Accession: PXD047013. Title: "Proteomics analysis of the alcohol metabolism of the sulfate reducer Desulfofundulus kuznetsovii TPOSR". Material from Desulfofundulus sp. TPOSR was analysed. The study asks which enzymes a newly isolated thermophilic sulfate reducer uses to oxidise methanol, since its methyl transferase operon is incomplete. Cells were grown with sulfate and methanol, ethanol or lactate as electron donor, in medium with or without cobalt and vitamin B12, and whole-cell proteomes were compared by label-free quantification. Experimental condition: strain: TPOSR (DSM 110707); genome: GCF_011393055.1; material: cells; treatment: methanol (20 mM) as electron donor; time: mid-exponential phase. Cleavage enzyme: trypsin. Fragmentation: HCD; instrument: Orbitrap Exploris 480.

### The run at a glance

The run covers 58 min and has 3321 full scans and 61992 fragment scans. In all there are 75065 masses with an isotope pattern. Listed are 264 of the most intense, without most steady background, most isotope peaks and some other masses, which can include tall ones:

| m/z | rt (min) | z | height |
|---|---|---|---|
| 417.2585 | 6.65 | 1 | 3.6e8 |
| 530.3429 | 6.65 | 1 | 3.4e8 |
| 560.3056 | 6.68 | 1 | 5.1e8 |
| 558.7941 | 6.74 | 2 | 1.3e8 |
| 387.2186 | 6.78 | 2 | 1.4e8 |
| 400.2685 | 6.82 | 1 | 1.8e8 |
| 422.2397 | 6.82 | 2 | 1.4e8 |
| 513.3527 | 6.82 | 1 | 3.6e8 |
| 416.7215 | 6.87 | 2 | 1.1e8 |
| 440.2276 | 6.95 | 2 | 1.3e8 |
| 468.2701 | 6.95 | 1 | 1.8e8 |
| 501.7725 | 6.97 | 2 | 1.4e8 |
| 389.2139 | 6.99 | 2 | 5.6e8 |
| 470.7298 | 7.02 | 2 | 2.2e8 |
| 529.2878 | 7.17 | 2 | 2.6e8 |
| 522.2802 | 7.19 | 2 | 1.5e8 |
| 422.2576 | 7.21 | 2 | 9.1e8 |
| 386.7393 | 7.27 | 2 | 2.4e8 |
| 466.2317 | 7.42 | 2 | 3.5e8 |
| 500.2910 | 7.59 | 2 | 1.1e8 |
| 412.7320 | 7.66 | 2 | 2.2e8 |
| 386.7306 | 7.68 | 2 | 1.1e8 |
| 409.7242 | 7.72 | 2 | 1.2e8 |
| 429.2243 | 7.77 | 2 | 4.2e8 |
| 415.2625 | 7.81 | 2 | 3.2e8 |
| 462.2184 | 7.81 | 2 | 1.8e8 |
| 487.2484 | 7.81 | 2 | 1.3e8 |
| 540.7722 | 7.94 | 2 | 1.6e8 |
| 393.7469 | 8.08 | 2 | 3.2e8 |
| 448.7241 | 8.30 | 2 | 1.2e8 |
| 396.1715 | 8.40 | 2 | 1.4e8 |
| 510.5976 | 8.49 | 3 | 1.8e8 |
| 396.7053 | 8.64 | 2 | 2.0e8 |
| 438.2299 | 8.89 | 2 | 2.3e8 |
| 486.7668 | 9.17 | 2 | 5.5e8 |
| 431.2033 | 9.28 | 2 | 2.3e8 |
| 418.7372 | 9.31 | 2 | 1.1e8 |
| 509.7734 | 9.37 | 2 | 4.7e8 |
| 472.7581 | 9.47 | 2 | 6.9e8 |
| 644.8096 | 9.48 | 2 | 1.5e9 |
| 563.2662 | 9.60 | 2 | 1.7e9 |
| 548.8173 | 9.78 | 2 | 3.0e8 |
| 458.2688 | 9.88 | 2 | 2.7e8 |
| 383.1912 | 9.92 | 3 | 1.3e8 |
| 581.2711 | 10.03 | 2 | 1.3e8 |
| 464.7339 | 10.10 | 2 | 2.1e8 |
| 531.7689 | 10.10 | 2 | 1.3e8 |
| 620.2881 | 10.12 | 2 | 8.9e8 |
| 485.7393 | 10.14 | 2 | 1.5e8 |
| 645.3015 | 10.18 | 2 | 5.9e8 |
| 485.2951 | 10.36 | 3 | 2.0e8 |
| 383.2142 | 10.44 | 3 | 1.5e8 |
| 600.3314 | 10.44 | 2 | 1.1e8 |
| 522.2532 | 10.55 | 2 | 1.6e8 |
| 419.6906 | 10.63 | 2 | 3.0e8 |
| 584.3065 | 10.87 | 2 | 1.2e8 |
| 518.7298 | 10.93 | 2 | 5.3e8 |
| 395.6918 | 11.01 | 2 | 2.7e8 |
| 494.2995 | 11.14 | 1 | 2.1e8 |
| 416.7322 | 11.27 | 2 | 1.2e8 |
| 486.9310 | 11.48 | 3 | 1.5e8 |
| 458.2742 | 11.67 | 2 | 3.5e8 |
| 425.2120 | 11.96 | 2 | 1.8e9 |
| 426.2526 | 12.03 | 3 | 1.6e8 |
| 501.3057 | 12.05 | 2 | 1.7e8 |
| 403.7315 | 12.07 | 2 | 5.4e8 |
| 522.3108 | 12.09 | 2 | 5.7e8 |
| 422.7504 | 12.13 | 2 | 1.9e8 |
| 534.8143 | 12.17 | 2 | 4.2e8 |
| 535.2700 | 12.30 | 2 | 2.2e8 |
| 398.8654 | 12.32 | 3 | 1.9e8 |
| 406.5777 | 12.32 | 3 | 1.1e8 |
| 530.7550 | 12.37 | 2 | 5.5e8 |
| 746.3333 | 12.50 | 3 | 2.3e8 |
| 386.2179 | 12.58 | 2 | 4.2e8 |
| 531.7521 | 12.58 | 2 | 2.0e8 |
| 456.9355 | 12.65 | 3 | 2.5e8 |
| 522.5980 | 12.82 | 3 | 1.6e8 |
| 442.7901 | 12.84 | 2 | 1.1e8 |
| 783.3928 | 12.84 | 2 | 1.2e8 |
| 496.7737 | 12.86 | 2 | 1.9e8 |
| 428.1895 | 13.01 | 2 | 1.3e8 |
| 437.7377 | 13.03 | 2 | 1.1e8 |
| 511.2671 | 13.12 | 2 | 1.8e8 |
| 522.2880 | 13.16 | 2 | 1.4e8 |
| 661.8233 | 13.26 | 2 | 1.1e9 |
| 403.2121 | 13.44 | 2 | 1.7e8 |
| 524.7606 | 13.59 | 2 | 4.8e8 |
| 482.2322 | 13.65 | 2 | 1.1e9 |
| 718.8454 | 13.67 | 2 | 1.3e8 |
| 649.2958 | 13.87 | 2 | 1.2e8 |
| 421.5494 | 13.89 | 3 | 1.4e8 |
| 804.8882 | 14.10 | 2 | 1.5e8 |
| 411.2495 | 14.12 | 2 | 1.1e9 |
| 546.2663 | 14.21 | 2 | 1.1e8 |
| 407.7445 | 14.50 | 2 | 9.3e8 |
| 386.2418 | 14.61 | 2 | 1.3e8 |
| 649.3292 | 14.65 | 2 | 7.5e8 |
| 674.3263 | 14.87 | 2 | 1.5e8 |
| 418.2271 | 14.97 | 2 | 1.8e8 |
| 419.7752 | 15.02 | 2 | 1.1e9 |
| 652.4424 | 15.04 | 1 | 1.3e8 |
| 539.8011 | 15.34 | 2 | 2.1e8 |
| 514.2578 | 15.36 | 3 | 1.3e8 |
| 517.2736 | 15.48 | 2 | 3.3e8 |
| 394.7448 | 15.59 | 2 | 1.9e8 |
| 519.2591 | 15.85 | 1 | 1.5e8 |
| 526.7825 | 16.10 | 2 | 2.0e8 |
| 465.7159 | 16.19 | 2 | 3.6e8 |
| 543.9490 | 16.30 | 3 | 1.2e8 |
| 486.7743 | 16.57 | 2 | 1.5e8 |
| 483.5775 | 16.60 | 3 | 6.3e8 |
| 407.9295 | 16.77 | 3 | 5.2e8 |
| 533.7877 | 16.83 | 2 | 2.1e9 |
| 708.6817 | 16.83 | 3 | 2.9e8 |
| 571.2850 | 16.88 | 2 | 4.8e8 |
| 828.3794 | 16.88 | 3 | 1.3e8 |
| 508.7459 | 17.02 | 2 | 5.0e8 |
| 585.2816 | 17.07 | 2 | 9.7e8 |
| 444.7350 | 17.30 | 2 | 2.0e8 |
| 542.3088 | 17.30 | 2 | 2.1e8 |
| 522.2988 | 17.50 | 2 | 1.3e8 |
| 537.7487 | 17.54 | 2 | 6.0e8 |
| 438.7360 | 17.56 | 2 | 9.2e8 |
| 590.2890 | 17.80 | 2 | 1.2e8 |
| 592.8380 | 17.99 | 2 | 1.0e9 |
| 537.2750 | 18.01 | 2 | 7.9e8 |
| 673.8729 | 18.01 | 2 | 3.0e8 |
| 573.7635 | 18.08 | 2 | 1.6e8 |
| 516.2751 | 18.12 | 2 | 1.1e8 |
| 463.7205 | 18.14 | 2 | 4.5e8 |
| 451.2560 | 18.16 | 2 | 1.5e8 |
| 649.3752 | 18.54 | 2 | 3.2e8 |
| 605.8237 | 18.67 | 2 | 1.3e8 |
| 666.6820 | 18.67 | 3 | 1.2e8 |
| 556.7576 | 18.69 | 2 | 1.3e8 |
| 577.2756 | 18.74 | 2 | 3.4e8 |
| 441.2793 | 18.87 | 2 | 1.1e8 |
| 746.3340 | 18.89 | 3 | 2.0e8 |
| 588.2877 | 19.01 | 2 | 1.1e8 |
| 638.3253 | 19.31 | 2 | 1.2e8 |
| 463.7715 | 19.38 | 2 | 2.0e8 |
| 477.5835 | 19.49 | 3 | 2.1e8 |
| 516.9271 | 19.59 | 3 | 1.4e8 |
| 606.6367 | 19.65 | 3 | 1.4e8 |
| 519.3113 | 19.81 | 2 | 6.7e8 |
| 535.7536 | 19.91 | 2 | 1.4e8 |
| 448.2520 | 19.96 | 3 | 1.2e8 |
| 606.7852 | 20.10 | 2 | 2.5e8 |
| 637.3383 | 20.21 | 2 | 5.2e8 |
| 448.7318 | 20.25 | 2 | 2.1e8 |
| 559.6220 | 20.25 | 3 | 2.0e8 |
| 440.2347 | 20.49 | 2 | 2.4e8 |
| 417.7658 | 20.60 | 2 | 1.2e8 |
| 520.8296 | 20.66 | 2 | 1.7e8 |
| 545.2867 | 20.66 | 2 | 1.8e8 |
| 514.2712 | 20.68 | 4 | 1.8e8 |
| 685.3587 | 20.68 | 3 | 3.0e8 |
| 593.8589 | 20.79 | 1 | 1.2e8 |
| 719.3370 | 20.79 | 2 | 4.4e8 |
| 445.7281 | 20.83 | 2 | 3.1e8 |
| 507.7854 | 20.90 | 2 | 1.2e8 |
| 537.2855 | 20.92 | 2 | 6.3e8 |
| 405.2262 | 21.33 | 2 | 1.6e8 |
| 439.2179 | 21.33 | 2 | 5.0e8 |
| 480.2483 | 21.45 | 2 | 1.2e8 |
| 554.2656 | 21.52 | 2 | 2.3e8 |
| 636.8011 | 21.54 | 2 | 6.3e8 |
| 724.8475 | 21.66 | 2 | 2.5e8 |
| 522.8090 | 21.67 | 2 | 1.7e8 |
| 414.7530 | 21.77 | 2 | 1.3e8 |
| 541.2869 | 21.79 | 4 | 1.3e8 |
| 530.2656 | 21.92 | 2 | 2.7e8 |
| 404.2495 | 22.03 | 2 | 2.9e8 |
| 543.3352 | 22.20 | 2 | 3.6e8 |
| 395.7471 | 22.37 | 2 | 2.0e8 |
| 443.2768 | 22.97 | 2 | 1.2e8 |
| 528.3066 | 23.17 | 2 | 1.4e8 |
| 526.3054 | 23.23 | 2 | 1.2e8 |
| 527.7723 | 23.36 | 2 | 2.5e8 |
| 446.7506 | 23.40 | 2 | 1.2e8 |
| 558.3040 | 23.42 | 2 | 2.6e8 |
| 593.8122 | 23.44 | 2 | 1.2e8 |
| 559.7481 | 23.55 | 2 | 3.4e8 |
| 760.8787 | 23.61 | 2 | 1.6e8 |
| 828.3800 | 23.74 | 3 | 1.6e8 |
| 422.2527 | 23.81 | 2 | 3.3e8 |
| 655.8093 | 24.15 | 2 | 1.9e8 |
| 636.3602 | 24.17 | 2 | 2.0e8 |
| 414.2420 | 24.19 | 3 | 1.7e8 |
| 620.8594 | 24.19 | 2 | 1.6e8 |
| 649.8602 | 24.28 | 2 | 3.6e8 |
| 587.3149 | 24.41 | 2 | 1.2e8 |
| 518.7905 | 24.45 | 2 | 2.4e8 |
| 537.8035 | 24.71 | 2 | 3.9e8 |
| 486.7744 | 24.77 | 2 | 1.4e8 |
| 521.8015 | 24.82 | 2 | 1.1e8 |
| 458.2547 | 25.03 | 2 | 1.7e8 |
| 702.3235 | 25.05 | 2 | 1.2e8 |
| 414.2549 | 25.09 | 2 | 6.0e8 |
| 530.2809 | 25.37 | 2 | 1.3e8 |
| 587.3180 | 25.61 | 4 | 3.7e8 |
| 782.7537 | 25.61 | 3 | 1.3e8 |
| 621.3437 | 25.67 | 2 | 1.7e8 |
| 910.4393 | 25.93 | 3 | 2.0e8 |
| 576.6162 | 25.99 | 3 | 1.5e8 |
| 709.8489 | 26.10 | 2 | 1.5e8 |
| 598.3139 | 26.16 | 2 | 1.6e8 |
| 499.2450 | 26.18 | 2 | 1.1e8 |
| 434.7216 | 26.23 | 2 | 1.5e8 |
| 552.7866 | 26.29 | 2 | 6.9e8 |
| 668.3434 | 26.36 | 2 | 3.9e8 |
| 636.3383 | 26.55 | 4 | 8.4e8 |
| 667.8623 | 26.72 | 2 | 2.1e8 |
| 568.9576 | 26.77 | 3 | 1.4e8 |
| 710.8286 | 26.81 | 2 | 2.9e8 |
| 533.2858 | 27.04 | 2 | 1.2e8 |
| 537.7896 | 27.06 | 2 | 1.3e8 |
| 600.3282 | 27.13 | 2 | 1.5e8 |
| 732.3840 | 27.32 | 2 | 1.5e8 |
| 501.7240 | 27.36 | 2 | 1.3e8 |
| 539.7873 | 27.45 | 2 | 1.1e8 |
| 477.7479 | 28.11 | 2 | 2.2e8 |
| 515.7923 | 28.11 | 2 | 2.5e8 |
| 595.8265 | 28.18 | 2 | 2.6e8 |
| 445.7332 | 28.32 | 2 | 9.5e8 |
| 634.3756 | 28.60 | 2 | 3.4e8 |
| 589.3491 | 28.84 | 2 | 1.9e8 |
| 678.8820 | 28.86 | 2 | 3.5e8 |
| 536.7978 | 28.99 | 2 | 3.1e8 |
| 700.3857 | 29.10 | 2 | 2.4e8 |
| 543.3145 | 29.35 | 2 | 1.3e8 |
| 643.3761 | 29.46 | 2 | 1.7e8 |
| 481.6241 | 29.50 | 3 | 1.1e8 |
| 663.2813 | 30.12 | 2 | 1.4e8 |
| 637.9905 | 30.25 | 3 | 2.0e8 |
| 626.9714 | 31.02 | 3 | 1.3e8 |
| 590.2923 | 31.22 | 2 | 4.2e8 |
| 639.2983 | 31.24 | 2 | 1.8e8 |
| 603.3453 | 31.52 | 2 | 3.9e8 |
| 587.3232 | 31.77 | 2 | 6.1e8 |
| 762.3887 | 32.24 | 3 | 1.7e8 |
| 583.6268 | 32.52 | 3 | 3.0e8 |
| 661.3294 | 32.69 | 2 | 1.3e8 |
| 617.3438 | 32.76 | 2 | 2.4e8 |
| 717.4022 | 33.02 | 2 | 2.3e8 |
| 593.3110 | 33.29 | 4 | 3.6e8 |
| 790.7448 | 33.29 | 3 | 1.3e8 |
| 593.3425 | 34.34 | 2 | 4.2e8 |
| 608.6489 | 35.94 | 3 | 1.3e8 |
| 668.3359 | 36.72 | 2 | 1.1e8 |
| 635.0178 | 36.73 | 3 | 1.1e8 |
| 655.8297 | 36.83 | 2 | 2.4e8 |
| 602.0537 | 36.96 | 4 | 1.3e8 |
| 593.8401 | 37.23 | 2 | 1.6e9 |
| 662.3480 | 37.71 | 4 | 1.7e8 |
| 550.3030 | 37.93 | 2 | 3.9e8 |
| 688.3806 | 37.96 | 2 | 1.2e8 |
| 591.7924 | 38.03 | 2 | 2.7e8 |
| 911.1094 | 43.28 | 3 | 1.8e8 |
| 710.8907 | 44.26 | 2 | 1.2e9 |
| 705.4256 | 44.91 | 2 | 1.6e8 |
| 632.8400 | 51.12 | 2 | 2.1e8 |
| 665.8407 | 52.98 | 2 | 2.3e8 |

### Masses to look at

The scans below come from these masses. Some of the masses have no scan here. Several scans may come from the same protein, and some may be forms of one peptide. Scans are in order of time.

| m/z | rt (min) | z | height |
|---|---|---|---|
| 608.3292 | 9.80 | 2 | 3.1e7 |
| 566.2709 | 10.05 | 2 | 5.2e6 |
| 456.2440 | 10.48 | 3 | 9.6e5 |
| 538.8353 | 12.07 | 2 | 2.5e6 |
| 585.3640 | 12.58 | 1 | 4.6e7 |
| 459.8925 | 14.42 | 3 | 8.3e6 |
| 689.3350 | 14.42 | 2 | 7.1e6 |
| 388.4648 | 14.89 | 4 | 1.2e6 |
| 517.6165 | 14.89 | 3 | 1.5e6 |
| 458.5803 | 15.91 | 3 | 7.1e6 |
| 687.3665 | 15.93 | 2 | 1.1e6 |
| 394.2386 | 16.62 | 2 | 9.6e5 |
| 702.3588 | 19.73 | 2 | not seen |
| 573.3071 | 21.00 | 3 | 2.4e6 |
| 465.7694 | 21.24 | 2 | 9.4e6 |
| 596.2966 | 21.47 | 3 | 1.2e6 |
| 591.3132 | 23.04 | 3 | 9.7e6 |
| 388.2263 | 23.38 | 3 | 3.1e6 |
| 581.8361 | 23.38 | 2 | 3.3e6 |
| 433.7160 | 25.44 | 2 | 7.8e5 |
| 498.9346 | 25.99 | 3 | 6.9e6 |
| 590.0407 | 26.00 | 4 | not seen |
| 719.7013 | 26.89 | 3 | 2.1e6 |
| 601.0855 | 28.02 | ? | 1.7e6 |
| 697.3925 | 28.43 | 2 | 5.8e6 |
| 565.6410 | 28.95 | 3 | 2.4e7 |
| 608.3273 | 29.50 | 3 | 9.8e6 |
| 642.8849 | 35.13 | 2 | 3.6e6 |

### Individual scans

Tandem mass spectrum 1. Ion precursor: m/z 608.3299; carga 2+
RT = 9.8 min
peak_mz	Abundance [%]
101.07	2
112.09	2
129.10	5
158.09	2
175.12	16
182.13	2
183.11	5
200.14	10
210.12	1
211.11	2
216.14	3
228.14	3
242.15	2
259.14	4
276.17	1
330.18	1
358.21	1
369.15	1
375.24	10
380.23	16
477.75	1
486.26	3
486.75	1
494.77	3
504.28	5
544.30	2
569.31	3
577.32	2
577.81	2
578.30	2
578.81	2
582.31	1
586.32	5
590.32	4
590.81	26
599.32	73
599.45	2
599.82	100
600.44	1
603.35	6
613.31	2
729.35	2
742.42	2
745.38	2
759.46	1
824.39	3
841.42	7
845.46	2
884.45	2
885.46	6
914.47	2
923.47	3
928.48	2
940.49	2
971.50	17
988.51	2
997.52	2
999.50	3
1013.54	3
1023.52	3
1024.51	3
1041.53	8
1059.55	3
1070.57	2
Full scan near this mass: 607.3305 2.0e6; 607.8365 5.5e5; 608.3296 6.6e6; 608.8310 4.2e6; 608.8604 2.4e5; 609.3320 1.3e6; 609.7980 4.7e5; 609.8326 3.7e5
Explained peaks: 175.12 = y1 +R | 276.17 = y2 +T | 375.24 = y3 +V | 504.28 = y4 +E | 603.35 = y5 +V | 759.46 = y6 +R | 380.23 = y6++ | 494.77 = y9++ +GGD | 544.30 = y10++ +V | 228.14 = b2 +QV | 613.31 = b6 | 841.42 = b8 +VE | 940.49 = b9 +V | 1041.53 = b10 +T | 158.09 = y1-NH3 | 259.14 = y2-NH3 | 358.21 = y3-NH3 | 742.42 = y6-NH3 | 914.47 = y8-NH3 | 971.50 = y9-NH3 | 486.26 = y9-NH3++ | 1070.57 = y10-NH3 | 210.12 = b2-H2O | 211.11 = b2-NH3 | 824.39 = b8-NH3 | 923.47 = b9-NH3 | 1023.52 = b10-H2O | 1024.51 = b10-NH3 | 101.07 = a1 | 200.14 = a2 | 599.32 = precursor-H2O++ | 599.82 = precursor-NH3++ | 112.09 = immonium R-NH3
Leading candidate: QVGGDRVEVTR
Reliability: very high, 99%
Alternatives: none

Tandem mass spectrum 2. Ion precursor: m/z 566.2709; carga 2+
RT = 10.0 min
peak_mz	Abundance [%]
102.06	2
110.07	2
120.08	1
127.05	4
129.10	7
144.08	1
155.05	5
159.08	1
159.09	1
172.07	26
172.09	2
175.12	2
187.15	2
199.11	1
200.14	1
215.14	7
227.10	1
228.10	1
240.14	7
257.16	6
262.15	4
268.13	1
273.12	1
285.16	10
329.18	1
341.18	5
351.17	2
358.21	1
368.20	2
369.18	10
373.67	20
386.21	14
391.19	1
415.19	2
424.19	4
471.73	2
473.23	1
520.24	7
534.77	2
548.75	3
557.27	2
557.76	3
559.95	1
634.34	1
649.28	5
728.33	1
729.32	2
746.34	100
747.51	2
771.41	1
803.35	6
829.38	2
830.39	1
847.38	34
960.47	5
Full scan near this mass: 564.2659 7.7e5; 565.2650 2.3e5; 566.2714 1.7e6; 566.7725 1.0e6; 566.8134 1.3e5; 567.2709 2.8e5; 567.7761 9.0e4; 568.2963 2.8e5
Explained peaks: 175.12 = y1 +R | 262.15 = y2 +S | 391.19 = y3 +E | 520.24 = y4 +E | 649.28 = y5 +E | 746.34 = y6 +P | 373.67 = y6++ | 847.38 = y7 +T | 424.19 = y7++ | 960.47 = y8 +I | 172.07 = b2 +GN | 285.16 = b3 +I | 386.21 = b4 +T | 728.33 = y6-H2O | 829.38 = y7-H2O | 415.19 = y7-H2O++ | 471.73 = y8-H2O++ | 155.05 = b2-NH3 | 268.13 = b3-NH3 | 368.20 = b4-H2O | 369.18 = b4-NH3 | 144.08 = a2 | 257.16 = a3 | 358.21 = a4 | 187.15 = int(IT-CO) | 199.11 = int(TP) | 215.14 = int(IT) | 227.10 = int(PE) | 329.18 = int(NIT) | 102.06 = immonium E
Leading candidate: GNITPEEESR
Reliability: very high, 99%
Alternatives: none

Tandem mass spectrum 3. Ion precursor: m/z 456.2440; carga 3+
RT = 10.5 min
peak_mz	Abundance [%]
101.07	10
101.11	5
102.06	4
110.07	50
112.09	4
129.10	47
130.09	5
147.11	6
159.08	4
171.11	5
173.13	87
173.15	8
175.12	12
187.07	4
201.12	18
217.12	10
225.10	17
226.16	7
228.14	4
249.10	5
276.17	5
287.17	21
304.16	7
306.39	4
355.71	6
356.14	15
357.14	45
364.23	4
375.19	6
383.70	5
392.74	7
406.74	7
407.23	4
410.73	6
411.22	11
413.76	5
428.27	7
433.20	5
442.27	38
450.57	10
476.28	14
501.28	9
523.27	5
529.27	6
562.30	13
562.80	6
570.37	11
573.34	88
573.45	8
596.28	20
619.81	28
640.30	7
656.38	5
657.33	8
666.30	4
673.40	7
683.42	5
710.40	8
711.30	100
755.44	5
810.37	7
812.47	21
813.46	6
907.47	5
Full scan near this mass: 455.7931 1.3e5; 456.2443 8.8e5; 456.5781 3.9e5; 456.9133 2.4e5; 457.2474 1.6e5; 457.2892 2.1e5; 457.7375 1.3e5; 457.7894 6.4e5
Explained peaks: 175.12 = y1 +R | 276.17 = y2 +T | 476.28 = y4 +SI | 573.34 = y5 +P | 287.17 = y5++ | 710.40 = y6 +H | 355.71 = y6++ | 562.30 = y10++ | 619.81 = y11++ +D | 529.27 = b5 | 657.33 = b6 +Q | 410.73 = y7-H2O++ | 411.22 = y7-NH3++ | 640.30 = b6-NH3 | 101.11 = a1 | 450.57 = precursor-NH3+++ | 101.07 = immonium Q | 110.07 = immonium H | 112.09 = immonium R-NH3
Leading candidate: KDGLDQHPSITR
Reliability: very high, 99%
Alternatives: none

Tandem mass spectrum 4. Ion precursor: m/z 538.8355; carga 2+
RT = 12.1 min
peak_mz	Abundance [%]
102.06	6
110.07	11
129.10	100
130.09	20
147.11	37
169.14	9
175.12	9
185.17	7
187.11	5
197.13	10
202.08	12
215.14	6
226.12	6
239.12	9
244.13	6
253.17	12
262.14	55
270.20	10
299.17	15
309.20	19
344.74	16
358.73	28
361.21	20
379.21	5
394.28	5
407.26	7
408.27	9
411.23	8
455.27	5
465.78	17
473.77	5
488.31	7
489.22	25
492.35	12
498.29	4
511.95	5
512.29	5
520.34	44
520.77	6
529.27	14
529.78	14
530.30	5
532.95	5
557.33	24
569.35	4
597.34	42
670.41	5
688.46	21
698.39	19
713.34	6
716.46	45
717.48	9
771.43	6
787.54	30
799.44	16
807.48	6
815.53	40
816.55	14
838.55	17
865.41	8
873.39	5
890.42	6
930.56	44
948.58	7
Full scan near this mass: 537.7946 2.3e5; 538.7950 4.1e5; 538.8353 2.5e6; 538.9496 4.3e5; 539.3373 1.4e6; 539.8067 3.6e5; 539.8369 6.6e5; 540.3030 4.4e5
Explained peaks: 147.11 = y1 +K | 262.14 = y2 +D | 361.21 = y3 +V | 557.33 = y5 +PV | 670.41 = y6 +L | 807.48 = y7 +H | 270.20 = b2 +IR | 407.26 = b3 +H | 520.34 = b4 +L | 309.20 = b5++ +P | 716.46 = b6 +V | 358.73 = b6++ | 815.53 = b7 +V | 408.27 = b7++ | 930.56 = b8 +D | 465.78 = b8++ | 129.10 = y1-H2O | 130.09 = y1-NH3 | 244.13 = y2-H2O | 253.17 = b2-NH3 | 688.46 = a6 | 787.54 = a7 | 169.14 = int(PV-CO) | 197.13 = int(PV) | 110.07 = immonium H
Leading candidate: IRHLPVVDK
Reliability: very high, 99%
Alternatives: none

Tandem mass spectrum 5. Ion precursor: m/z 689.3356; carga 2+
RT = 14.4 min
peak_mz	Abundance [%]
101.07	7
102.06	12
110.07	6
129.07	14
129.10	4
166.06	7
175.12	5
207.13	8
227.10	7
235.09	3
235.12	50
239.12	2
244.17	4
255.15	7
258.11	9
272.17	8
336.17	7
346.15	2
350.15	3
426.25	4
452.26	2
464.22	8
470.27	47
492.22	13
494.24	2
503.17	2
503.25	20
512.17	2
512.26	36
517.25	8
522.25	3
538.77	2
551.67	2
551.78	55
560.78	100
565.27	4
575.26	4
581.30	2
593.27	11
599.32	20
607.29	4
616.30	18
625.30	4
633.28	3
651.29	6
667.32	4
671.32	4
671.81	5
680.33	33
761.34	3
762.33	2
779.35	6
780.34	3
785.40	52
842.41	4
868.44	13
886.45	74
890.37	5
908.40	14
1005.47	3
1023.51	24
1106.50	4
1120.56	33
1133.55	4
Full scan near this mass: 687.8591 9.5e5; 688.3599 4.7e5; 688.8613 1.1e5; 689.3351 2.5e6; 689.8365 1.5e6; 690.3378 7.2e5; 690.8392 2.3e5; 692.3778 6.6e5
Explained peaks: 175.12 = y1 +R | 272.17 = y2 +P | 470.27 = y4 +PT | 599.32 = y5 +E | 785.40 = y6 +W | 886.45 = y7 +T | 1023.51 = y8 +H | 512.26 = y8++ | 1120.56 = y9 +P | 560.78 = y9++ | 129.07 = b2 +GA | 258.11 = b3 +E | 492.22 = b5 +PH | 593.27 = b6 +T | 779.35 = b7 +W | 908.40 = b8 +E | 1106.50 = b10 +PT | 255.15 = y2-NH3 | 452.26 = y4-H2O | 581.30 = y5-H2O | 868.44 = y7-H2O | 503.25 = y8-H2O++ | 551.78 = y9-H2O++ | 616.30 = y10-H2O++ | 575.26 = b6-H2O | 761.34 = b7-H2O | 101.07 = a2 | 464.22 = a5 | 680.33 = precursor-H2O++ | 207.13 = int(PH-CO) | 227.10 = int(EP) | 235.12 = int(PH) | 239.12 = int(HT) | 336.17 = int(PHT) | 522.25 = int(PHTW) | 651.29 = int(PHTWE) | 102.06 = immonium E | 110.07 = immonium H
Leading candidate: GAEPHTWEPTPR
Reliability: very high, 99%
Alternatives: none

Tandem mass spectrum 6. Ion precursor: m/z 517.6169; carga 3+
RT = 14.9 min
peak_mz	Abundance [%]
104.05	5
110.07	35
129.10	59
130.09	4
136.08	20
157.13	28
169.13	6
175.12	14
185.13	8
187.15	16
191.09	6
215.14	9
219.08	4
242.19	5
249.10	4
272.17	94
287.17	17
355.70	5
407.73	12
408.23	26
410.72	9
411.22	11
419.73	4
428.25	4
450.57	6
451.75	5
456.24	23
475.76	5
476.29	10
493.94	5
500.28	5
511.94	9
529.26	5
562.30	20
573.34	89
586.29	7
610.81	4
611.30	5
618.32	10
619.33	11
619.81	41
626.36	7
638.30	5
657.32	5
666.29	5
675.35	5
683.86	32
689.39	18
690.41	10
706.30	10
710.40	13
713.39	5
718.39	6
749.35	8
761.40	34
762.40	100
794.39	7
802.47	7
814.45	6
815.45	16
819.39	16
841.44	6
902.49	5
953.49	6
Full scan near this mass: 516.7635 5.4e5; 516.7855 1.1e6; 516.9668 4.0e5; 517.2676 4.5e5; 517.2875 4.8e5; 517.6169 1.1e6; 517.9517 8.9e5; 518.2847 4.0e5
Relative to scan 3, this peptide measures about 184.12 Da heavier. Shared peaks include that scan's y1, y4, y5, y5++, y6, y6++, y10++ and y11++. Shifted by that mass: that scan's b5 to 713.39 (b7 here), b6 to 841.44 (b8 here).
Explained peaks: 175.12 = y1 +R | 476.29 = y4 +SIT | 573.34 = y5 +P | 287.17 = y5++ | 710.40 = y6 +H | 355.70 = y6++ | 419.73 = y7++ +Q | 953.49 = y8 +D | 562.30 = y10++ +GL | 619.81 = y11++ +D | 683.86 = y12++ +K | 456.24 = y12+++ | 493.94 = y13+++ +L | 185.13 = b2 +AL | 428.25 = b4 +KD | 713.39 = b7 +GLD | 841.44 = b8 +Q | 410.72 = y7-H2O++ | 610.81 = y11-H2O++ | 611.30 = y11-NH3++ | 675.35 = y12-NH3++ | 411.22 = b4-NH3 | 157.13 = a2 | 511.94 = precursor-NH3+++ | 110.07 = immonium H
Leading candidate: ALKDGLDQHPSITR
Reliability: very high, 99%
Alternatives: none

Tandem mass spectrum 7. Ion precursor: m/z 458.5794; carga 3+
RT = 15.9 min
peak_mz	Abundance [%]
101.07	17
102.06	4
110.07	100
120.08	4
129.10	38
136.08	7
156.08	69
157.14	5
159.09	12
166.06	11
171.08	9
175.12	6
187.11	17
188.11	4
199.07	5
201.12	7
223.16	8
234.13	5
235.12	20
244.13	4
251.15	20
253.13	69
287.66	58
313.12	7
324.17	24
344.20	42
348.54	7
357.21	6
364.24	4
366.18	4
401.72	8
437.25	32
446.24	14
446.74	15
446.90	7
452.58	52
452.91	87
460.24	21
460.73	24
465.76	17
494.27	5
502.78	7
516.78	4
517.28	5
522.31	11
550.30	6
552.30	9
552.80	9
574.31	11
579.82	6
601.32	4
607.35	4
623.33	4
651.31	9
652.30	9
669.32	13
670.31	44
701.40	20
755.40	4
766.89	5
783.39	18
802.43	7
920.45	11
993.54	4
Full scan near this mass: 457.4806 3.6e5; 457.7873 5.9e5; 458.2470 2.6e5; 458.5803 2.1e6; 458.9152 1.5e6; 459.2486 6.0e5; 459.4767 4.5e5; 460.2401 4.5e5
Explained peaks: 156.08 = y1 +H | 253.13 = y2 +P | 324.17 = y3 +A | 437.25 = y4 +I | 574.31 = y5 +H | 287.66 = y5++ | 344.20 = y6++ +I | 802.43 = y7 +D | 401.72 = y7++ | 465.76 = y8++ +K | 522.31 = y9++ +L | 348.54 = y9+++ | 579.82 = y10++ +D | 623.33 = y11++ +S | 235.12 = y2-H2O | 199.07 = b2-NH3 | 313.12 = b3-H2O | 669.32 = b6-H2O | 670.31 = b6-NH3 | 783.39 = b7-NH3 | 920.45 = b8-NH3 | 460.24 = b8-H2O++ | 460.73 = b8-NH3++ | 516.78 = b9-H2O++ | 517.28 = b9-NH3++ | 552.30 = b10-H2O++ | 552.80 = b10-NH3++ | 601.32 = b11-NH3++ | 101.07 = a1 | 188.11 = a2 | 452.58 = precursor-H2O+++ | 452.91 = precursor-NH3+++ | 223.16 = int(IH-CO) | 244.13 = int(KD) | 251.15 = int(IH) | 357.21 = int(DLK) | 364.24 = int(IHI) | 366.18 = int(DIH) | 494.27 = int(KDIH) | 110.07 = immonium H
Leading candidate: QSDLKDIHIAPH
Reliability: very high, 99%
Alternatives: none

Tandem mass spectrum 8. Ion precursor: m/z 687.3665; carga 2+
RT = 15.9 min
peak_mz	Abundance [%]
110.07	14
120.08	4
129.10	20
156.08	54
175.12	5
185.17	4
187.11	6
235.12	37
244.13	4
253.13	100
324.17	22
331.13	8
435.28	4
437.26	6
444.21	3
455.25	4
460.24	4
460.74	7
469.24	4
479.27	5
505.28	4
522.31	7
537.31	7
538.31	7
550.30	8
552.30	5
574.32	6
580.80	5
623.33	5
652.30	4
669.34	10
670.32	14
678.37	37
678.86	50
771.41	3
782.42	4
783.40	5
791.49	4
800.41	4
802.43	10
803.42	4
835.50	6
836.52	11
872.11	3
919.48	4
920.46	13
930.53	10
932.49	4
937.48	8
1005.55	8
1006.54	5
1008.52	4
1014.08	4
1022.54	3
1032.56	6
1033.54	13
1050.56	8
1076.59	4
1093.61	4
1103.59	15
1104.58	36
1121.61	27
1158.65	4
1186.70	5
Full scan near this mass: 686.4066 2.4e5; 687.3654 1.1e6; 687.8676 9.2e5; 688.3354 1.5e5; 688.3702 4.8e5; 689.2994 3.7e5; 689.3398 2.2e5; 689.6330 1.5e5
Same neutral mass as scan 7, at another charge and at about the same time. The peaks in common include scan 7's y1, y2, y3, y4, y5, y7, y9++ and y11++.
Explained peaks: 156.08 = y1 +H | 253.13 = y2 +P | 324.17 = y3 +A | 437.26 = y4 +I | 574.32 = y5 +H | 802.43 = y7 +DI | 930.53 = y8 +K | 522.31 = y9++ +L | 1158.65 = y10 +D | 623.33 = y11++ +S | 331.13 = b3 +QSD | 444.21 = b4 +L | 800.41 = b7 +KDI | 937.48 = b8 +H | 469.24 = b8++ | 1050.56 = b9 +I | 1121.61 = b10 +A | 235.12 = y2-H2O | 670.32 = b6-NH3 | 782.42 = b7-H2O | 783.40 = b7-NH3 | 919.48 = b8-H2O | 920.46 = b8-NH3 | 460.24 = b8-H2O++ | 460.74 = b8-NH3++ | 1032.56 = b9-H2O | 1033.54 = b9-NH3 | 1103.59 = b10-H2O | 1104.58 = b10-NH3 | 552.30 = b10-H2O++ | 1093.61 = a10 | 678.37 = precursor-H2O++ | 678.86 = precursor-NH3++ | 244.13 = int(KD) | 435.28 = int(IHIA) | 479.27 = int(DIHI) | 110.07 = immonium H
Leading candidate: QSDLKDIHIAPH
Reliability: very high, 99%
Alternatives: none

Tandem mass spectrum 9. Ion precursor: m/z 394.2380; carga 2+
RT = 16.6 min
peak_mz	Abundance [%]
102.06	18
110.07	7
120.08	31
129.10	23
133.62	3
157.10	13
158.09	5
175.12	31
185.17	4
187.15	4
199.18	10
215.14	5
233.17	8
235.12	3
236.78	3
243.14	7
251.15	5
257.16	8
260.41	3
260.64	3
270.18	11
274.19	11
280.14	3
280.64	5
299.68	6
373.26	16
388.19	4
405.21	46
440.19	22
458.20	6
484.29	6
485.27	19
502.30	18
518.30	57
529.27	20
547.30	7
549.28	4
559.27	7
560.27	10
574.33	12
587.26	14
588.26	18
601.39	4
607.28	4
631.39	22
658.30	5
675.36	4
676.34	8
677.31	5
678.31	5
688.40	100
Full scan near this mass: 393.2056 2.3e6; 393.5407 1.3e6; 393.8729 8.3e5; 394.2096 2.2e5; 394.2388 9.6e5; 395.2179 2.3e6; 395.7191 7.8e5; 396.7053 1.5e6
Explained peaks: 175.12 = y1 +R | 405.21 = y3 +TE | 518.30 = y4 +I | 631.39 = y5 +L | 688.40 = y6 +G | 157.10 = b2 +VG | 270.18 = b3 +L | 158.09 = y1-NH3 | 388.19 = y3-NH3 | 129.10 = a2 | 187.15 = int(IT-CO) | 215.14 = int(IT) | 102.06 = immonium E
Leading candidate: VGLITER
Reliability: very high, 99%
Alternatives: none

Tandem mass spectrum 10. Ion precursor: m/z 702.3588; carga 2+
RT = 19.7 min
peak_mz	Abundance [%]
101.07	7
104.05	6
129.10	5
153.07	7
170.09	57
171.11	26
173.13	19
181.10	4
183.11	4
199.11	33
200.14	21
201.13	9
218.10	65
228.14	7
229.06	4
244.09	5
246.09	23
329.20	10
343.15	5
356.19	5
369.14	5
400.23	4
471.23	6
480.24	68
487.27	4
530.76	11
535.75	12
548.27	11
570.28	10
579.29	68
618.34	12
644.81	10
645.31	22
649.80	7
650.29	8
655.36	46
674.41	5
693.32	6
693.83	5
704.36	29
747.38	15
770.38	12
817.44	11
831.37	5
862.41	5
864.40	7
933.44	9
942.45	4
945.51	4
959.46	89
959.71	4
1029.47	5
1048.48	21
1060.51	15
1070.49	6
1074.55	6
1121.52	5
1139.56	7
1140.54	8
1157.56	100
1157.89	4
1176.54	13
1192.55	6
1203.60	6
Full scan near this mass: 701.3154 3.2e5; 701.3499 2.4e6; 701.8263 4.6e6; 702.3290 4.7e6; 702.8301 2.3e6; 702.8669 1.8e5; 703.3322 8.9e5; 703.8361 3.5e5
Explained peaks: 548.27 = y5 | 704.36 = y7 +GV | 817.44 = y8 +I | 945.51 = y9 +Q | 1074.55 = y10 +E | 1203.60 = y11 +E | 201.13 = b2 +SI | 129.10 = y1-H2O | 200.14 = y2-H2O | 183.11 = b2-H2O | 173.13 = a2 | 693.83 = precursor-NH3++ | 101.07 = immonium Q
Leading candidate: SIEEQIGVSENAK
Reliability: high, 90%
Alternatives: none

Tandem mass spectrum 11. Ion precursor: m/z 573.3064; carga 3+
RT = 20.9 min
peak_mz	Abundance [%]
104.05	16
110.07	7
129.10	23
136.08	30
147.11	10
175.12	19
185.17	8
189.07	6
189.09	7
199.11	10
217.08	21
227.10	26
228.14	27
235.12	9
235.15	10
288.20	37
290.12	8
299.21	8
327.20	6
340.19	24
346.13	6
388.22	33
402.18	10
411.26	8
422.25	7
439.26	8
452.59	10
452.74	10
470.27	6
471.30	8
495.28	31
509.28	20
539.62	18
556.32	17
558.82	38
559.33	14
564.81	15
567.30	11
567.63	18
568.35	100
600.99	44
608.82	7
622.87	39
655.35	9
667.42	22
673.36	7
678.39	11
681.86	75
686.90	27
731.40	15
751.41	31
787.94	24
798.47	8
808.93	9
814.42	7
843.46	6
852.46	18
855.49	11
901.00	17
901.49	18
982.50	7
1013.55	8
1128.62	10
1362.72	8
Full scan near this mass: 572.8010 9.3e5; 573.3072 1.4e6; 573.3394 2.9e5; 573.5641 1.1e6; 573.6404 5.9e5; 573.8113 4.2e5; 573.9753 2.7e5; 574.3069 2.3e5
Explained peaks: no ion series assigned
Leading candidate: unidentified

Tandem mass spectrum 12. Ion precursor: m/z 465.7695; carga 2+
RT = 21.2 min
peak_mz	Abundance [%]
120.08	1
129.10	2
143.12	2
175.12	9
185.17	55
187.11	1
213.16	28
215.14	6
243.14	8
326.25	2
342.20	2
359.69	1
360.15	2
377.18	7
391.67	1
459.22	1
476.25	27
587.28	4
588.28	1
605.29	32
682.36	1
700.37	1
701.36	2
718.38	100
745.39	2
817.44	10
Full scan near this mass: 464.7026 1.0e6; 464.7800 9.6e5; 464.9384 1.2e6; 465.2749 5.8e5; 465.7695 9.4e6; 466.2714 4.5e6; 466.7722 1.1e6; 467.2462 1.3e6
Explained peaks: 175.12 = y1 +R | 377.18 = y3 +SD | 476.25 = y4 +V | 605.29 = y5 +E | 718.38 = y6 +L | 359.69 = y6++ | 817.44 = y7 +V | 213.16 = b2 +LV | 326.25 = b3 +L | 360.15 = y3-NH3 | 459.22 = y4-NH3 | 587.28 = y5-H2O | 700.37 = y6-H2O | 701.36 = y6-NH3 | 185.17 = a2 | 187.11 = int(VS) | 215.14 = int(LE-CO) | 243.14 = int(LE) | 342.20 = int(VLE)
Leading candidate: LVLEVSDR
Reliability: very high, 99%
Alternatives: none

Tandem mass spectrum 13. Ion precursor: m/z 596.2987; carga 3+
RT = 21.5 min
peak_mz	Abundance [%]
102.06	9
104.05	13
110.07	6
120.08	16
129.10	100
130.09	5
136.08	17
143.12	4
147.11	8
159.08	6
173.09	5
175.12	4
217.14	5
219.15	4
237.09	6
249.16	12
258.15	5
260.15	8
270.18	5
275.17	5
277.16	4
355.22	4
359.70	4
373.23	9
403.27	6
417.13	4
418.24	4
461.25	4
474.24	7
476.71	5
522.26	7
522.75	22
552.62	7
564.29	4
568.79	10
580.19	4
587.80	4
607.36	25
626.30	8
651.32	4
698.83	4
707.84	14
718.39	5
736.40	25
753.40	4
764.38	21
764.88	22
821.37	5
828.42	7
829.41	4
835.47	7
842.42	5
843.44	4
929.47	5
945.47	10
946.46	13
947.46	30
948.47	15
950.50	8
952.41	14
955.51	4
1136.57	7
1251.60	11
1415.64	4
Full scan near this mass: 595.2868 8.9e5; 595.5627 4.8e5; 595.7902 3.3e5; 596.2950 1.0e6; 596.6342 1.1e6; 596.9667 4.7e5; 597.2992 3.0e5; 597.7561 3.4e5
Explained peaks: 147.11 = y1 +K | 275.17 = y2 +Q | 403.27 = y3 +K | 607.36 = y5 +GF | 736.40 = y6 +E | 835.47 = y7 +V | 418.24 = y7++ | 950.50 = y8 +D | 1136.57 = y10 +GE | 568.79 = y10++ | 1251.60 = y11 +D | 626.30 = y11++ | 707.84 = y12++ +Y | 764.38 = y13++ +L | 828.42 = y14++ +K | 552.62 = y14+++ | 260.15 = b2 +MK | 373.23 = b3 +L | 651.32 = b5 +YD | 952.41 = b8 +GED | 476.71 = b8++ | 129.10 = y1-H2O | 130.09 = y1-NH3 | 258.15 = y2-NH3 | 718.39 = y6-H2O | 359.70 = y6-H2O++ | 698.83 = y12-H2O++ | 355.22 = b3-H2O | 249.16 = int(LY-CO) | 277.16 = int(LY) | 417.13 = int(DGED) | 461.25 = int(GFKQ) | 102.06 = immonium E | 104.05 = immonium M | 120.08 = immonium F | 136.08 = immonium Y | 764.88 = y13++ M+1
Leading candidate: MKLYDGEDVEGFKQK
Reliability: very high, 99%
Alternatives: none

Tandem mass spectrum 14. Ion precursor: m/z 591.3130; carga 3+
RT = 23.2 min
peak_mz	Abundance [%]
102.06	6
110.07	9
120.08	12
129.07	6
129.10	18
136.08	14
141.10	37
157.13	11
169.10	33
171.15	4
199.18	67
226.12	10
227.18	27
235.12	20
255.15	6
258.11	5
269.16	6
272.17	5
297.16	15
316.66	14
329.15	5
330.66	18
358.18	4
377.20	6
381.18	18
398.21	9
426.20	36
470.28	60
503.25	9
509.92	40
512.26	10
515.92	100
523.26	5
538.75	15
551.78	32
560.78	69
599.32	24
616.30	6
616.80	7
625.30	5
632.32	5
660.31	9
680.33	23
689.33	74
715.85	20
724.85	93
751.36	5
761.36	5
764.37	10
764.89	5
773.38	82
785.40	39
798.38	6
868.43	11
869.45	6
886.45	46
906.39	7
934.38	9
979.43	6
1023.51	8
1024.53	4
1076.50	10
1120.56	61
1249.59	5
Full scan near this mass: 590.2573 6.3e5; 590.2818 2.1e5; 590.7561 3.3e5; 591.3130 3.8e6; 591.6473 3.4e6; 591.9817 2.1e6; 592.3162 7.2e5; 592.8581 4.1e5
Relative to scan 5, this peptide measures about 394.26 Da heavier. Shared peaks include scan 5's y4, y5, y6, y7, y8, y8++, y9 and y9++.
Explained peaks: 272.17 = y2 +PR | 470.28 = y4 +PT | 599.32 = y5 +E | 785.40 = y6 +W | 886.45 = y7 +T | 1023.51 = y8 +H | 512.26 = y8++ | 1120.56 = y9 +P | 560.78 = y9++ | 1249.59 = y10 +E | 689.33 = y12++ +GA | 724.85 = y13++ +A | 773.38 = y14++ +P | 515.92 = y14+++ | 227.18 = b2 +LL | 255.15 = y2-NH3 | 868.43 = y7-H2O | 503.25 = y8-H2O++ | 551.78 = y9-H2O++ | 616.30 = y10-H2O++ | 680.33 = y12-H2O++ | 715.85 = y13-H2O++ | 764.37 = y14-H2O++ | 199.18 = a2 | 129.07 = int(AG) | 141.10 = int(PA-CO) | 169.10 = int(PA) | 226.12 = int(PAG) | 235.12 = int(PH) | 258.11 = int(GAE) | 297.16 = int(PAGA) | 329.15 = int(AGAE) | 426.20 = int(PAGAE) | 523.26 = int(PAGAEP) | 102.06 = immonium E | 110.07 = immonium H | 616.80 = y10-H2O++ M+1
Leading candidate: LLPAGAEPHTWEPTPR
Reliability: very high, 99%
Alternatives: none

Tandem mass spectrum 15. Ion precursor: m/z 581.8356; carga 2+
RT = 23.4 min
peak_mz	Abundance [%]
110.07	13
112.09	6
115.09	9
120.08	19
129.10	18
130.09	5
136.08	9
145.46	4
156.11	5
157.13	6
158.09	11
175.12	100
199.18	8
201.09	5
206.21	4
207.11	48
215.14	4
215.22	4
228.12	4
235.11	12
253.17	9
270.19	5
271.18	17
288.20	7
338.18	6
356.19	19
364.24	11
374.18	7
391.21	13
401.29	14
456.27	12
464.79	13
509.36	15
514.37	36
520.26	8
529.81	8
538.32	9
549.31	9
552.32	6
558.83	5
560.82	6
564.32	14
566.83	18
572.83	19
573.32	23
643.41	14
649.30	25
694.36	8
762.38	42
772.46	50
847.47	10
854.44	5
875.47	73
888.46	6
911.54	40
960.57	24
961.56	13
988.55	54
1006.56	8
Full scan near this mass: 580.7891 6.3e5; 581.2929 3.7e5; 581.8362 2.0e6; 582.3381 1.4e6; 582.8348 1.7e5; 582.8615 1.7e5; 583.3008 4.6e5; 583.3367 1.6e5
Explained peaks: 175.12 = y1 +R | 288.20 = y2 +I | 401.29 = y3 +L | 514.37 = y4 +I | 643.41 = y5 +E | 772.46 = y6 +E | 464.79 = y7++ +R | 538.32 = y8++ +F | 235.11 = b2 +SF | 391.21 = b3 +R | 520.26 = b4 +E | 649.30 = b5 +E | 762.38 = b6 +I | 875.47 = b7 +L | 988.55 = b8 +I | 158.09 = y1-NH3 | 270.19 = y2-H2O | 271.18 = y2-NH3 | 911.54 = y7-NH3 | 456.27 = y7-NH3++ | 529.81 = y8-NH3++ | 374.18 = b3-NH3 | 207.11 = a2 | 847.47 = a7 | 572.83 = precursor-H2O++ | 573.32 = precursor-NH3++ | 112.09 = immonium R-NH3 | 120.08 = immonium F
Leading candidate: SFREEILIR
Reliability: very high, 99%
Alternatives: none

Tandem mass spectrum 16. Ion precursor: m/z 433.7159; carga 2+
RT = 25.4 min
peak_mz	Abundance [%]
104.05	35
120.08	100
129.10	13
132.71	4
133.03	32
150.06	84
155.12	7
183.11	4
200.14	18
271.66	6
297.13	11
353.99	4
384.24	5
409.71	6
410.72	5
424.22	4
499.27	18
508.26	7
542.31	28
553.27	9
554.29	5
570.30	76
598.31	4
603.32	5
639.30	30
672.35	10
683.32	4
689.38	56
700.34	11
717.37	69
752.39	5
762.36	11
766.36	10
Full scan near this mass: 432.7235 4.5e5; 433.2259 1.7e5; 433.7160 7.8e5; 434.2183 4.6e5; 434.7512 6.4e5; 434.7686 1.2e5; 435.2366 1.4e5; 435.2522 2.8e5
Explained peaks: 150.06 = y1 +M | 297.13 = y2 +F | 639.30 = y5 +RDA | 752.39 = y6 +I | 384.24 = b3 +NIR | 499.27 = b4 +D | 570.30 = b5 +A | 717.37 = b6 +F | 553.27 = b5-NH3 | 700.34 = b6-NH3 | 200.14 = a2 | 542.31 = a5 | 689.38 = a6 | 104.05 = immonium M | 120.08 = immonium F
Leading candidate: NIRDAFM
Reliability: very high, 99%
Alternatives: none

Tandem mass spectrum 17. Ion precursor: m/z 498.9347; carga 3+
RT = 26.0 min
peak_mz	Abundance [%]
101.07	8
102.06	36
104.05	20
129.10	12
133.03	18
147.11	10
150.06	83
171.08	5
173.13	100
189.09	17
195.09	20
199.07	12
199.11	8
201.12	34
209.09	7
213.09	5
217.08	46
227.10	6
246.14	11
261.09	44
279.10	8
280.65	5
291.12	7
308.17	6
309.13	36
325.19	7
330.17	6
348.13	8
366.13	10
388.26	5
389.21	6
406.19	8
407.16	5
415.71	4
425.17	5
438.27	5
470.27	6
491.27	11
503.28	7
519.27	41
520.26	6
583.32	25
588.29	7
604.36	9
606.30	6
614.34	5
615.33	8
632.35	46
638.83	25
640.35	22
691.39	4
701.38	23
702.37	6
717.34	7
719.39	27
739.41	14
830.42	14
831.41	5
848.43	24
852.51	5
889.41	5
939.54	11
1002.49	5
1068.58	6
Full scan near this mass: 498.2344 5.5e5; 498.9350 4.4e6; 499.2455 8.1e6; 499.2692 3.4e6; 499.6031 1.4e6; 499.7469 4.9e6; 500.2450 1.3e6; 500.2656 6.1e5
Explained peaks: 147.11 = y1 +K | 388.26 = y3 +LQ | 503.28 = y4 +D | 640.35 = y5 +H | 739.41 = y6 +V | 852.51 = y7 +L | 939.54 = y8 +S | 470.27 = y8++ | 1068.58 = y9 +E | 583.32 = y10++ +P | 389.21 = y10+++ | 201.12 = b2 +TV | 330.17 = b3 +E | 129.10 = y1-H2O | 638.83 = y11-H2O++ | 173.13 = a2 | 101.07 = immonium Q | 102.06 = immonium E
Leading candidate: TVEPESLVHDLQK
Reliability: very high, 99%
Alternatives: none

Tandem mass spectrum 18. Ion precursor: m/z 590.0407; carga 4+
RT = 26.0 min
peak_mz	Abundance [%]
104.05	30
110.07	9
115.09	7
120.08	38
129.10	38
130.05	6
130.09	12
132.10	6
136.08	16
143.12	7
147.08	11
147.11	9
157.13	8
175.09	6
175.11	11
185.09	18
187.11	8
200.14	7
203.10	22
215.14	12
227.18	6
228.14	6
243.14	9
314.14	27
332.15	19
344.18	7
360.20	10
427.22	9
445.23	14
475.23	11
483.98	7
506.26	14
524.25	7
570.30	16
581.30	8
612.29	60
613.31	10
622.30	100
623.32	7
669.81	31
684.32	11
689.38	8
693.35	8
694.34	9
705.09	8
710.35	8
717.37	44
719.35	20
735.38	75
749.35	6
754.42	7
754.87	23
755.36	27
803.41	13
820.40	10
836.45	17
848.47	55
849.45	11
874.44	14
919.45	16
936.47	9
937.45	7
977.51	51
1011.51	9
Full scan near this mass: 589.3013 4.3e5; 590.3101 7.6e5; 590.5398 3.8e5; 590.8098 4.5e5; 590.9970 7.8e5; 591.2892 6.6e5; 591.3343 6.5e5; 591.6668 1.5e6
Explained peaks: 803.41 = y6 | 874.44 = y7 +A | 1011.51 = y8 +H | 506.26 = y8++ | 612.29 = y10++ +PD | 669.81 = y11++ +D | 719.35 = y12++ +V | 754.87 = y13++ +A | 228.14 = b2 +NI | 570.30 = b5 +RDA | 717.37 = b6 +F | 919.45 = b8 +MA | 187.11 = y3-NH3++ | 200.14 = a2 | 104.05 = immonium M | 110.07 = immonium H | 120.08 = immonium F | 136.08 = immonium Y
Leading candidate: NIRDAFMAVDPDHASYYKSR selected as M+1
Reliability: very high, 99%
Alternatives: none

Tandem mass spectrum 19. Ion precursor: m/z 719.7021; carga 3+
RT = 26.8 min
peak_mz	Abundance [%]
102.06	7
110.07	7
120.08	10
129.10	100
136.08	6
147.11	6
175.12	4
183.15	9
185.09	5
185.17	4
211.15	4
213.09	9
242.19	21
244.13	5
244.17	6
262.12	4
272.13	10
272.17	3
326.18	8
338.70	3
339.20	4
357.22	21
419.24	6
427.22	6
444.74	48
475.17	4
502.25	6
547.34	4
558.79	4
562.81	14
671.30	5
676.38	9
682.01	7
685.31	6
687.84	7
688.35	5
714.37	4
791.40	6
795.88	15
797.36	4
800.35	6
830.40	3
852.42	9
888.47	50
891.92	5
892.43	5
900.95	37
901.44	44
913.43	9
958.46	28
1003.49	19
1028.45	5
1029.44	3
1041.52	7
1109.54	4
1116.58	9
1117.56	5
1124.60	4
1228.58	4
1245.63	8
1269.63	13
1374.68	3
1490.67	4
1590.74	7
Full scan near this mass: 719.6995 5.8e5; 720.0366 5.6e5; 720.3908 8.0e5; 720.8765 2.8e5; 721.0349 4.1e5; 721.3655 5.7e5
Explained peaks: 175.12 = y1 +R | 419.24 = y3 +LM | 547.34 = y4 +K | 676.38 = y5 +E | 338.70 = y5++ | 791.40 = y6 +D | 888.47 = y7 +P | 444.74 = y7++ | 1003.49 = y8 +D | 502.25 = y8++ | 1116.58 = y9 +L | 558.79 = y9++ | 1245.63 = y10 +E | 1374.68 = y11 +E | 687.84 = y11++ | 1590.74 = y13 +TD | 795.88 = y13++ | 852.42 = y14++ +I | 900.95 = y15++ +P | 958.46 = y16++ +D | 682.01 = y17+++ +K | 242.19 = b2 +LK | 357.22 = b3 +D | 1041.52 = b9 | 1269.63 = b11 +LD | 1228.58 = y10-NH3 | 892.43 = y15-NH3++ | 339.20 = b3-H2O | 797.36 = b14-NH3++ | 183.15 = int(PI-CO) | 185.09 = int(DP-CO) | 211.15 = int(PI) | 213.09 = int(DP) | 326.18 = int(DPI) | 427.22 = int(DPIT) | 475.17 = int(TDEE) | 685.31 = int(PITDEE) | 102.06 = immonium E | 901.44 = y15++ M+1
Leading candidate: LKDPITDEELDPDEKLMR
Reliability: very high, 99%
Alternatives: none

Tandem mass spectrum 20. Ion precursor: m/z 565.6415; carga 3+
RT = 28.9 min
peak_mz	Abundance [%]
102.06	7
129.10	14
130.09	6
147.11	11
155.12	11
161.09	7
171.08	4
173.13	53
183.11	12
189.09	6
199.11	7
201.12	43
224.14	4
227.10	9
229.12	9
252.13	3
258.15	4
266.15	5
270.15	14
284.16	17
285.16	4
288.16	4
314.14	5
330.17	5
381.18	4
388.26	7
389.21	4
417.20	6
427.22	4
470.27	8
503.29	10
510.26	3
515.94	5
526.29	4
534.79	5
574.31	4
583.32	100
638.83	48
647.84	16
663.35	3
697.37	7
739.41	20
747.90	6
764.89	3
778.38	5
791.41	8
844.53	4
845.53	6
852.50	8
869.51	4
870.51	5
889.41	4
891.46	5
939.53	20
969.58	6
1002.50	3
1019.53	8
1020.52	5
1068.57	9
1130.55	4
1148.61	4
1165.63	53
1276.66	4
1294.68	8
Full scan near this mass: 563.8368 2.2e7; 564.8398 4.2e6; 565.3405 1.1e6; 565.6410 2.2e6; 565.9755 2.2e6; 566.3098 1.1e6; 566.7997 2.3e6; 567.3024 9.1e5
Against scan 17, this peptide measures about 200.12 Da heavier. The peaks in common include that scan's y3, y4, y6, y7, y8, y8++, y9 and y10++.
Explained peaks: 147.11 = y1 +K | 388.26 = y3 +LQ | 503.29 = y4 +D | 739.41 = y6 +VH | 852.50 = y7 +L | 939.53 = y8 +S | 470.27 = y8++ | 1068.57 = y9 +E | 534.79 = y9++ | 1165.63 = y10 +P | 583.32 = y10++ | 1294.68 = y11 +E | 647.84 = y11++ | 697.37 = y12++ +V | 747.90 = y13++ +T | 791.41 = y14++ +S | 201.12 = b2 +LS | 129.10 = y1-H2O | 130.09 = y1-NH3 | 258.15 = y2-NH3 | 1148.61 = y10-NH3 | 574.31 = y10-H2O++ | 1276.66 = y11-H2O | 638.83 = y11-H2O++ | 183.11 = b2-H2O | 284.16 = b3-H2O | 173.13 = a2 | 161.09 = int(ST-CO) | 171.08 = int(ST-H2O) | 189.09 = int(ST) | 199.11 = int(EP-CO) | 227.10 = int(EP) | 229.12 = int(VE) | 270.15 = int(STV-H2O) | 288.16 = int(STV) | 314.14 = int(PES) | 330.17 = int(TVE) | 417.20 = int(STVE) | 427.22 = int(TVEP) | 526.29 = int(PESLV) | 663.35 = int(PESLVH) | 102.06 = immonium E
Leading candidate: LSTVEPESLVHDLQK
Reliability: very high, 99%
Alternatives: none

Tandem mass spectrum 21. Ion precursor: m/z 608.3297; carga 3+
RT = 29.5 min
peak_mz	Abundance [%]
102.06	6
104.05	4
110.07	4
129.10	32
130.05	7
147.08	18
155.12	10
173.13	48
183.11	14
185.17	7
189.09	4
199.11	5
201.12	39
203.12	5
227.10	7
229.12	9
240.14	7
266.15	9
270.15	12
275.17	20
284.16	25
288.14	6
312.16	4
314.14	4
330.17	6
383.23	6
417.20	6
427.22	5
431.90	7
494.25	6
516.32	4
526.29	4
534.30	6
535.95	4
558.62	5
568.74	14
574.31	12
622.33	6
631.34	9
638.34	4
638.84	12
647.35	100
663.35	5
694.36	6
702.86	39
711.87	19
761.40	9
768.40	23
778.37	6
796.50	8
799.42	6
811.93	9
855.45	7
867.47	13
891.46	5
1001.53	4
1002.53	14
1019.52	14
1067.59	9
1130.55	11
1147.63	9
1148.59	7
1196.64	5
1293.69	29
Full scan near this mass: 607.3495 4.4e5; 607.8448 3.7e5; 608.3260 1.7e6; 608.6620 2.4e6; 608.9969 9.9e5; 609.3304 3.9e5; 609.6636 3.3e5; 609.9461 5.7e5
Compared with scan 20, the neutral mass is about 128.06 Da heavier. Recurring here: scan 20's b2. Shifted by that mass: scan 20's y1 to 275.17 (y2 here), y3 to 516.32 (y4 here), y4 to 631.34 (y5 here), y6 to 867.47 (y7 here), y8 to 1067.59 (y9 here).
Explained peaks: 147.08 = y1 +Q | 275.17 = y2 +K | 516.32 = y4 +LQ | 631.34 = y5 +D | 768.40 = y6 +H | 867.47 = y7 +V | 1067.59 = y9 +SL | 534.30 = y9++ | 1196.64 = y10 +E | 1293.69 = y11 +P | 647.35 = y11++ | 711.87 = y12++ +E | 761.40 = y13++ +V | 811.93 = y14++ +T | 855.45 = y15++ +S | 201.12 = b2 +LS | 130.05 = y1-NH3 | 638.34 = y11-H2O++ | 638.84 = y11-NH3++ | 702.86 = y12-H2O++ | 183.11 = b2-H2O | 284.16 = b3-H2O | 383.23 = b4-H2O | 173.13 = a2 | 189.09 = int(ST) | 199.11 = int(EP-CO) | 227.10 = int(EP) | 229.12 = int(VE) | 312.16 = int(TVE-H2O) | 314.14 = int(PES) | 330.17 = int(TVE) | 417.20 = int(STVE) | 427.22 = int(TVEP) | 526.29 = int(PESLV) | 663.35 = int(PESLVH) | 102.06 = immonium E | 110.07 = immonium H
Leading candidate: LSTVEPESLVHDLQKQ
Reliability: very high, 99%
Alternatives: none

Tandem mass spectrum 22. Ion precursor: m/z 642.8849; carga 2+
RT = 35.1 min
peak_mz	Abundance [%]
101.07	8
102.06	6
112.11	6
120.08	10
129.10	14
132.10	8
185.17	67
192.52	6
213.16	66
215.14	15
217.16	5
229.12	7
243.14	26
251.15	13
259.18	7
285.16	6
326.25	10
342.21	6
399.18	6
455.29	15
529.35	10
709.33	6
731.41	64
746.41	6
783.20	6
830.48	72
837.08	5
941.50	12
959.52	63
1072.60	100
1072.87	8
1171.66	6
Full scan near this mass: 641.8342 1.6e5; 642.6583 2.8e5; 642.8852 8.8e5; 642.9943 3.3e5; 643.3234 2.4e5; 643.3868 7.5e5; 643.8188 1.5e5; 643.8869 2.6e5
Against scan 12, the neutral mass is about 354.23 Da heavier. Recurring here: that scan's b2 and b3. Moved by the same mass: that scan's y1 to 529.35 (y5 here), y3 to 731.41 (y7 here), y4 to 830.48 (y8 here), y5 to 959.52 (y9 here), y6 to 1072.60 (y10 here).
Explained peaks: 132.10 = y1 +L | 529.35 = y5 | 731.41 = y7 +SD | 830.48 = y8 +V | 959.52 = y9 +E | 1072.60 = y10 +L | 1171.66 = y11 +V | 213.16 = b2 +LV | 326.25 = b3 +L | 455.29 = b4 +E | 941.50 = y9-H2O | 185.17 = a2 | 215.14 = int(LE-CO) | 229.12 = int(EV) | 243.14 = int(LE) | 342.21 = int(VLE) | 102.06 = immonium E
Leading candidate: LVLEVSDRIGAL
Reliability: very high, 99%
Alternatives: none

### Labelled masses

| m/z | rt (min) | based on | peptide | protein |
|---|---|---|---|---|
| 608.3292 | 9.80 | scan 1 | QVGGDRVEVTR | Zinc transport system substrate-binding protein (A0A1M6HM04) |
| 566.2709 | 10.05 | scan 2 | GNITPEEESR | Zinc transport system substrate-binding protein (A0A1M6HM04) |
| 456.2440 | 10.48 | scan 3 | KDGLDQHPSITR | Putative serine protein kinase, PrkA (A0A1M6KYX5) |
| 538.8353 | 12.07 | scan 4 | IRHLPVVDK | Acetoin utilization protein AcuB (A0A1M6KF41) |
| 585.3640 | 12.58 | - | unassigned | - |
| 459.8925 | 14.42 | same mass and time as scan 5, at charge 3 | GAEPHTWEPTPR | Zinc transport system substrate-binding protein (A0A1M6HM04) |
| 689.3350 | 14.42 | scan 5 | GAEPHTWEPTPR | Zinc transport system substrate-binding protein (A0A1M6HM04) |
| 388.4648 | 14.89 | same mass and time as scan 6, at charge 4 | ALKDGLDQHPSITR | Putative serine protein kinase, PrkA (A0A1M6KYX5) |
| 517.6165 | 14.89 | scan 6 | ALKDGLDQHPSITR | Putative serine protein kinase, PrkA (A0A1M6KYX5) |
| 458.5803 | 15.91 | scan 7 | QSDLKDIHIAPH | Putative serine protein kinase, PrkA (A0A1M6KYX5) |
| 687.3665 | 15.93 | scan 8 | QSDLKDIHIAPH | Putative serine protein kinase, PrkA (A0A1M6KYX5) |
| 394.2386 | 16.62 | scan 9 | VGLITER | Acetoin utilization protein AcuB (A0A1M6KF41) |
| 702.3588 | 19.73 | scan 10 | SIEEQIGVSENAK | Putative serine protein kinase, PrkA (A0A1M6KYX5) |
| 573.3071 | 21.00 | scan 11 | unassigned | - |
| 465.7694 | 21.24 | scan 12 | LVLEVSDR | Acetoin utilization protein AcuB (A0A1M6KF41) |
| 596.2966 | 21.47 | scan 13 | MKLYDGEDVEGFKQK | Putative serine protein kinase, PrkA (A0A1M6KYX5) |
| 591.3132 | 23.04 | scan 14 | LLPAGAEPHTWEPTPR | Zinc transport system substrate-binding protein (A0A1M6HM04) |
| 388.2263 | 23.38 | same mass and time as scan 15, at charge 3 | SFREEILIR | Putative serine protein kinase, PrkA (A0A1M6KYX5) |
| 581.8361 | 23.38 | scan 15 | SFREEILIR | Putative serine protein kinase, PrkA (A0A1M6KYX5) |
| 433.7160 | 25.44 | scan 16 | NIRDAFM | Zinc transport system substrate-binding protein (A0A1M6HM04) |
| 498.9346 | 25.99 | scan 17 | TVEPESLVHDLQK | Acetoin utilization protein AcuB (A0A1M6KF41) |
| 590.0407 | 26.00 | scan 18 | NIRDAFMAVDPDHASYYKSR selected as M+1 | Zinc transport system substrate-binding protein (A0A1M6HM04) |
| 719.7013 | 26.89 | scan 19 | LKDPITDEELDPDEKLMR | Putative serine protein kinase, PrkA (A0A1M6KYX5) |
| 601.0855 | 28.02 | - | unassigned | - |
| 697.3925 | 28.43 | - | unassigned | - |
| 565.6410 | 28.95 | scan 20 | LSTVEPESLVHDLQK | Acetoin utilization protein AcuB (A0A1M6KF41) |
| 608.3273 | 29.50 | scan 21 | LSTVEPESLVHDLQKQ | Acetoin utilization protein AcuB (A0A1M6KF41) |
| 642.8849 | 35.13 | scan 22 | LVLEVSDRIGAL | Acetoin utilization protein AcuB (A0A1M6KF41) |

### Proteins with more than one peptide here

- Scans 1, 2, 5, 14, 16 and 18: 6 peptides of Zinc transport system substrate-binding protein (SAMN02745219_02043, A0A1M6HM04, Desulfofundulus thermosubterraneus). These scans cover residues 50-76, 161-180 and 286-295 of its 318 residues.
- Scans 3, 6, 7, 8, 10, 13, 15 and 19: 7 peptides of Putative serine protein kinase, PrkA (SAMN02745219_03003, A0A1M6KYX5, Desulfofundulus thermosubterraneus). These scans cover residues 51-62, 90-104, 150-163, 220-250 and 252-260 of its 343 residues.
- Scans 4, 9, 12, 17, 20, 21 and 22: 7 peptides of Acetoin utilization protein AcuB (SAMN02745219_02864, A0A1M6KF41, Desulfofundulus thermosubterraneus). These scans cover residues 32-40, 44-50, 143-154 and 187-202 of its 210 residues.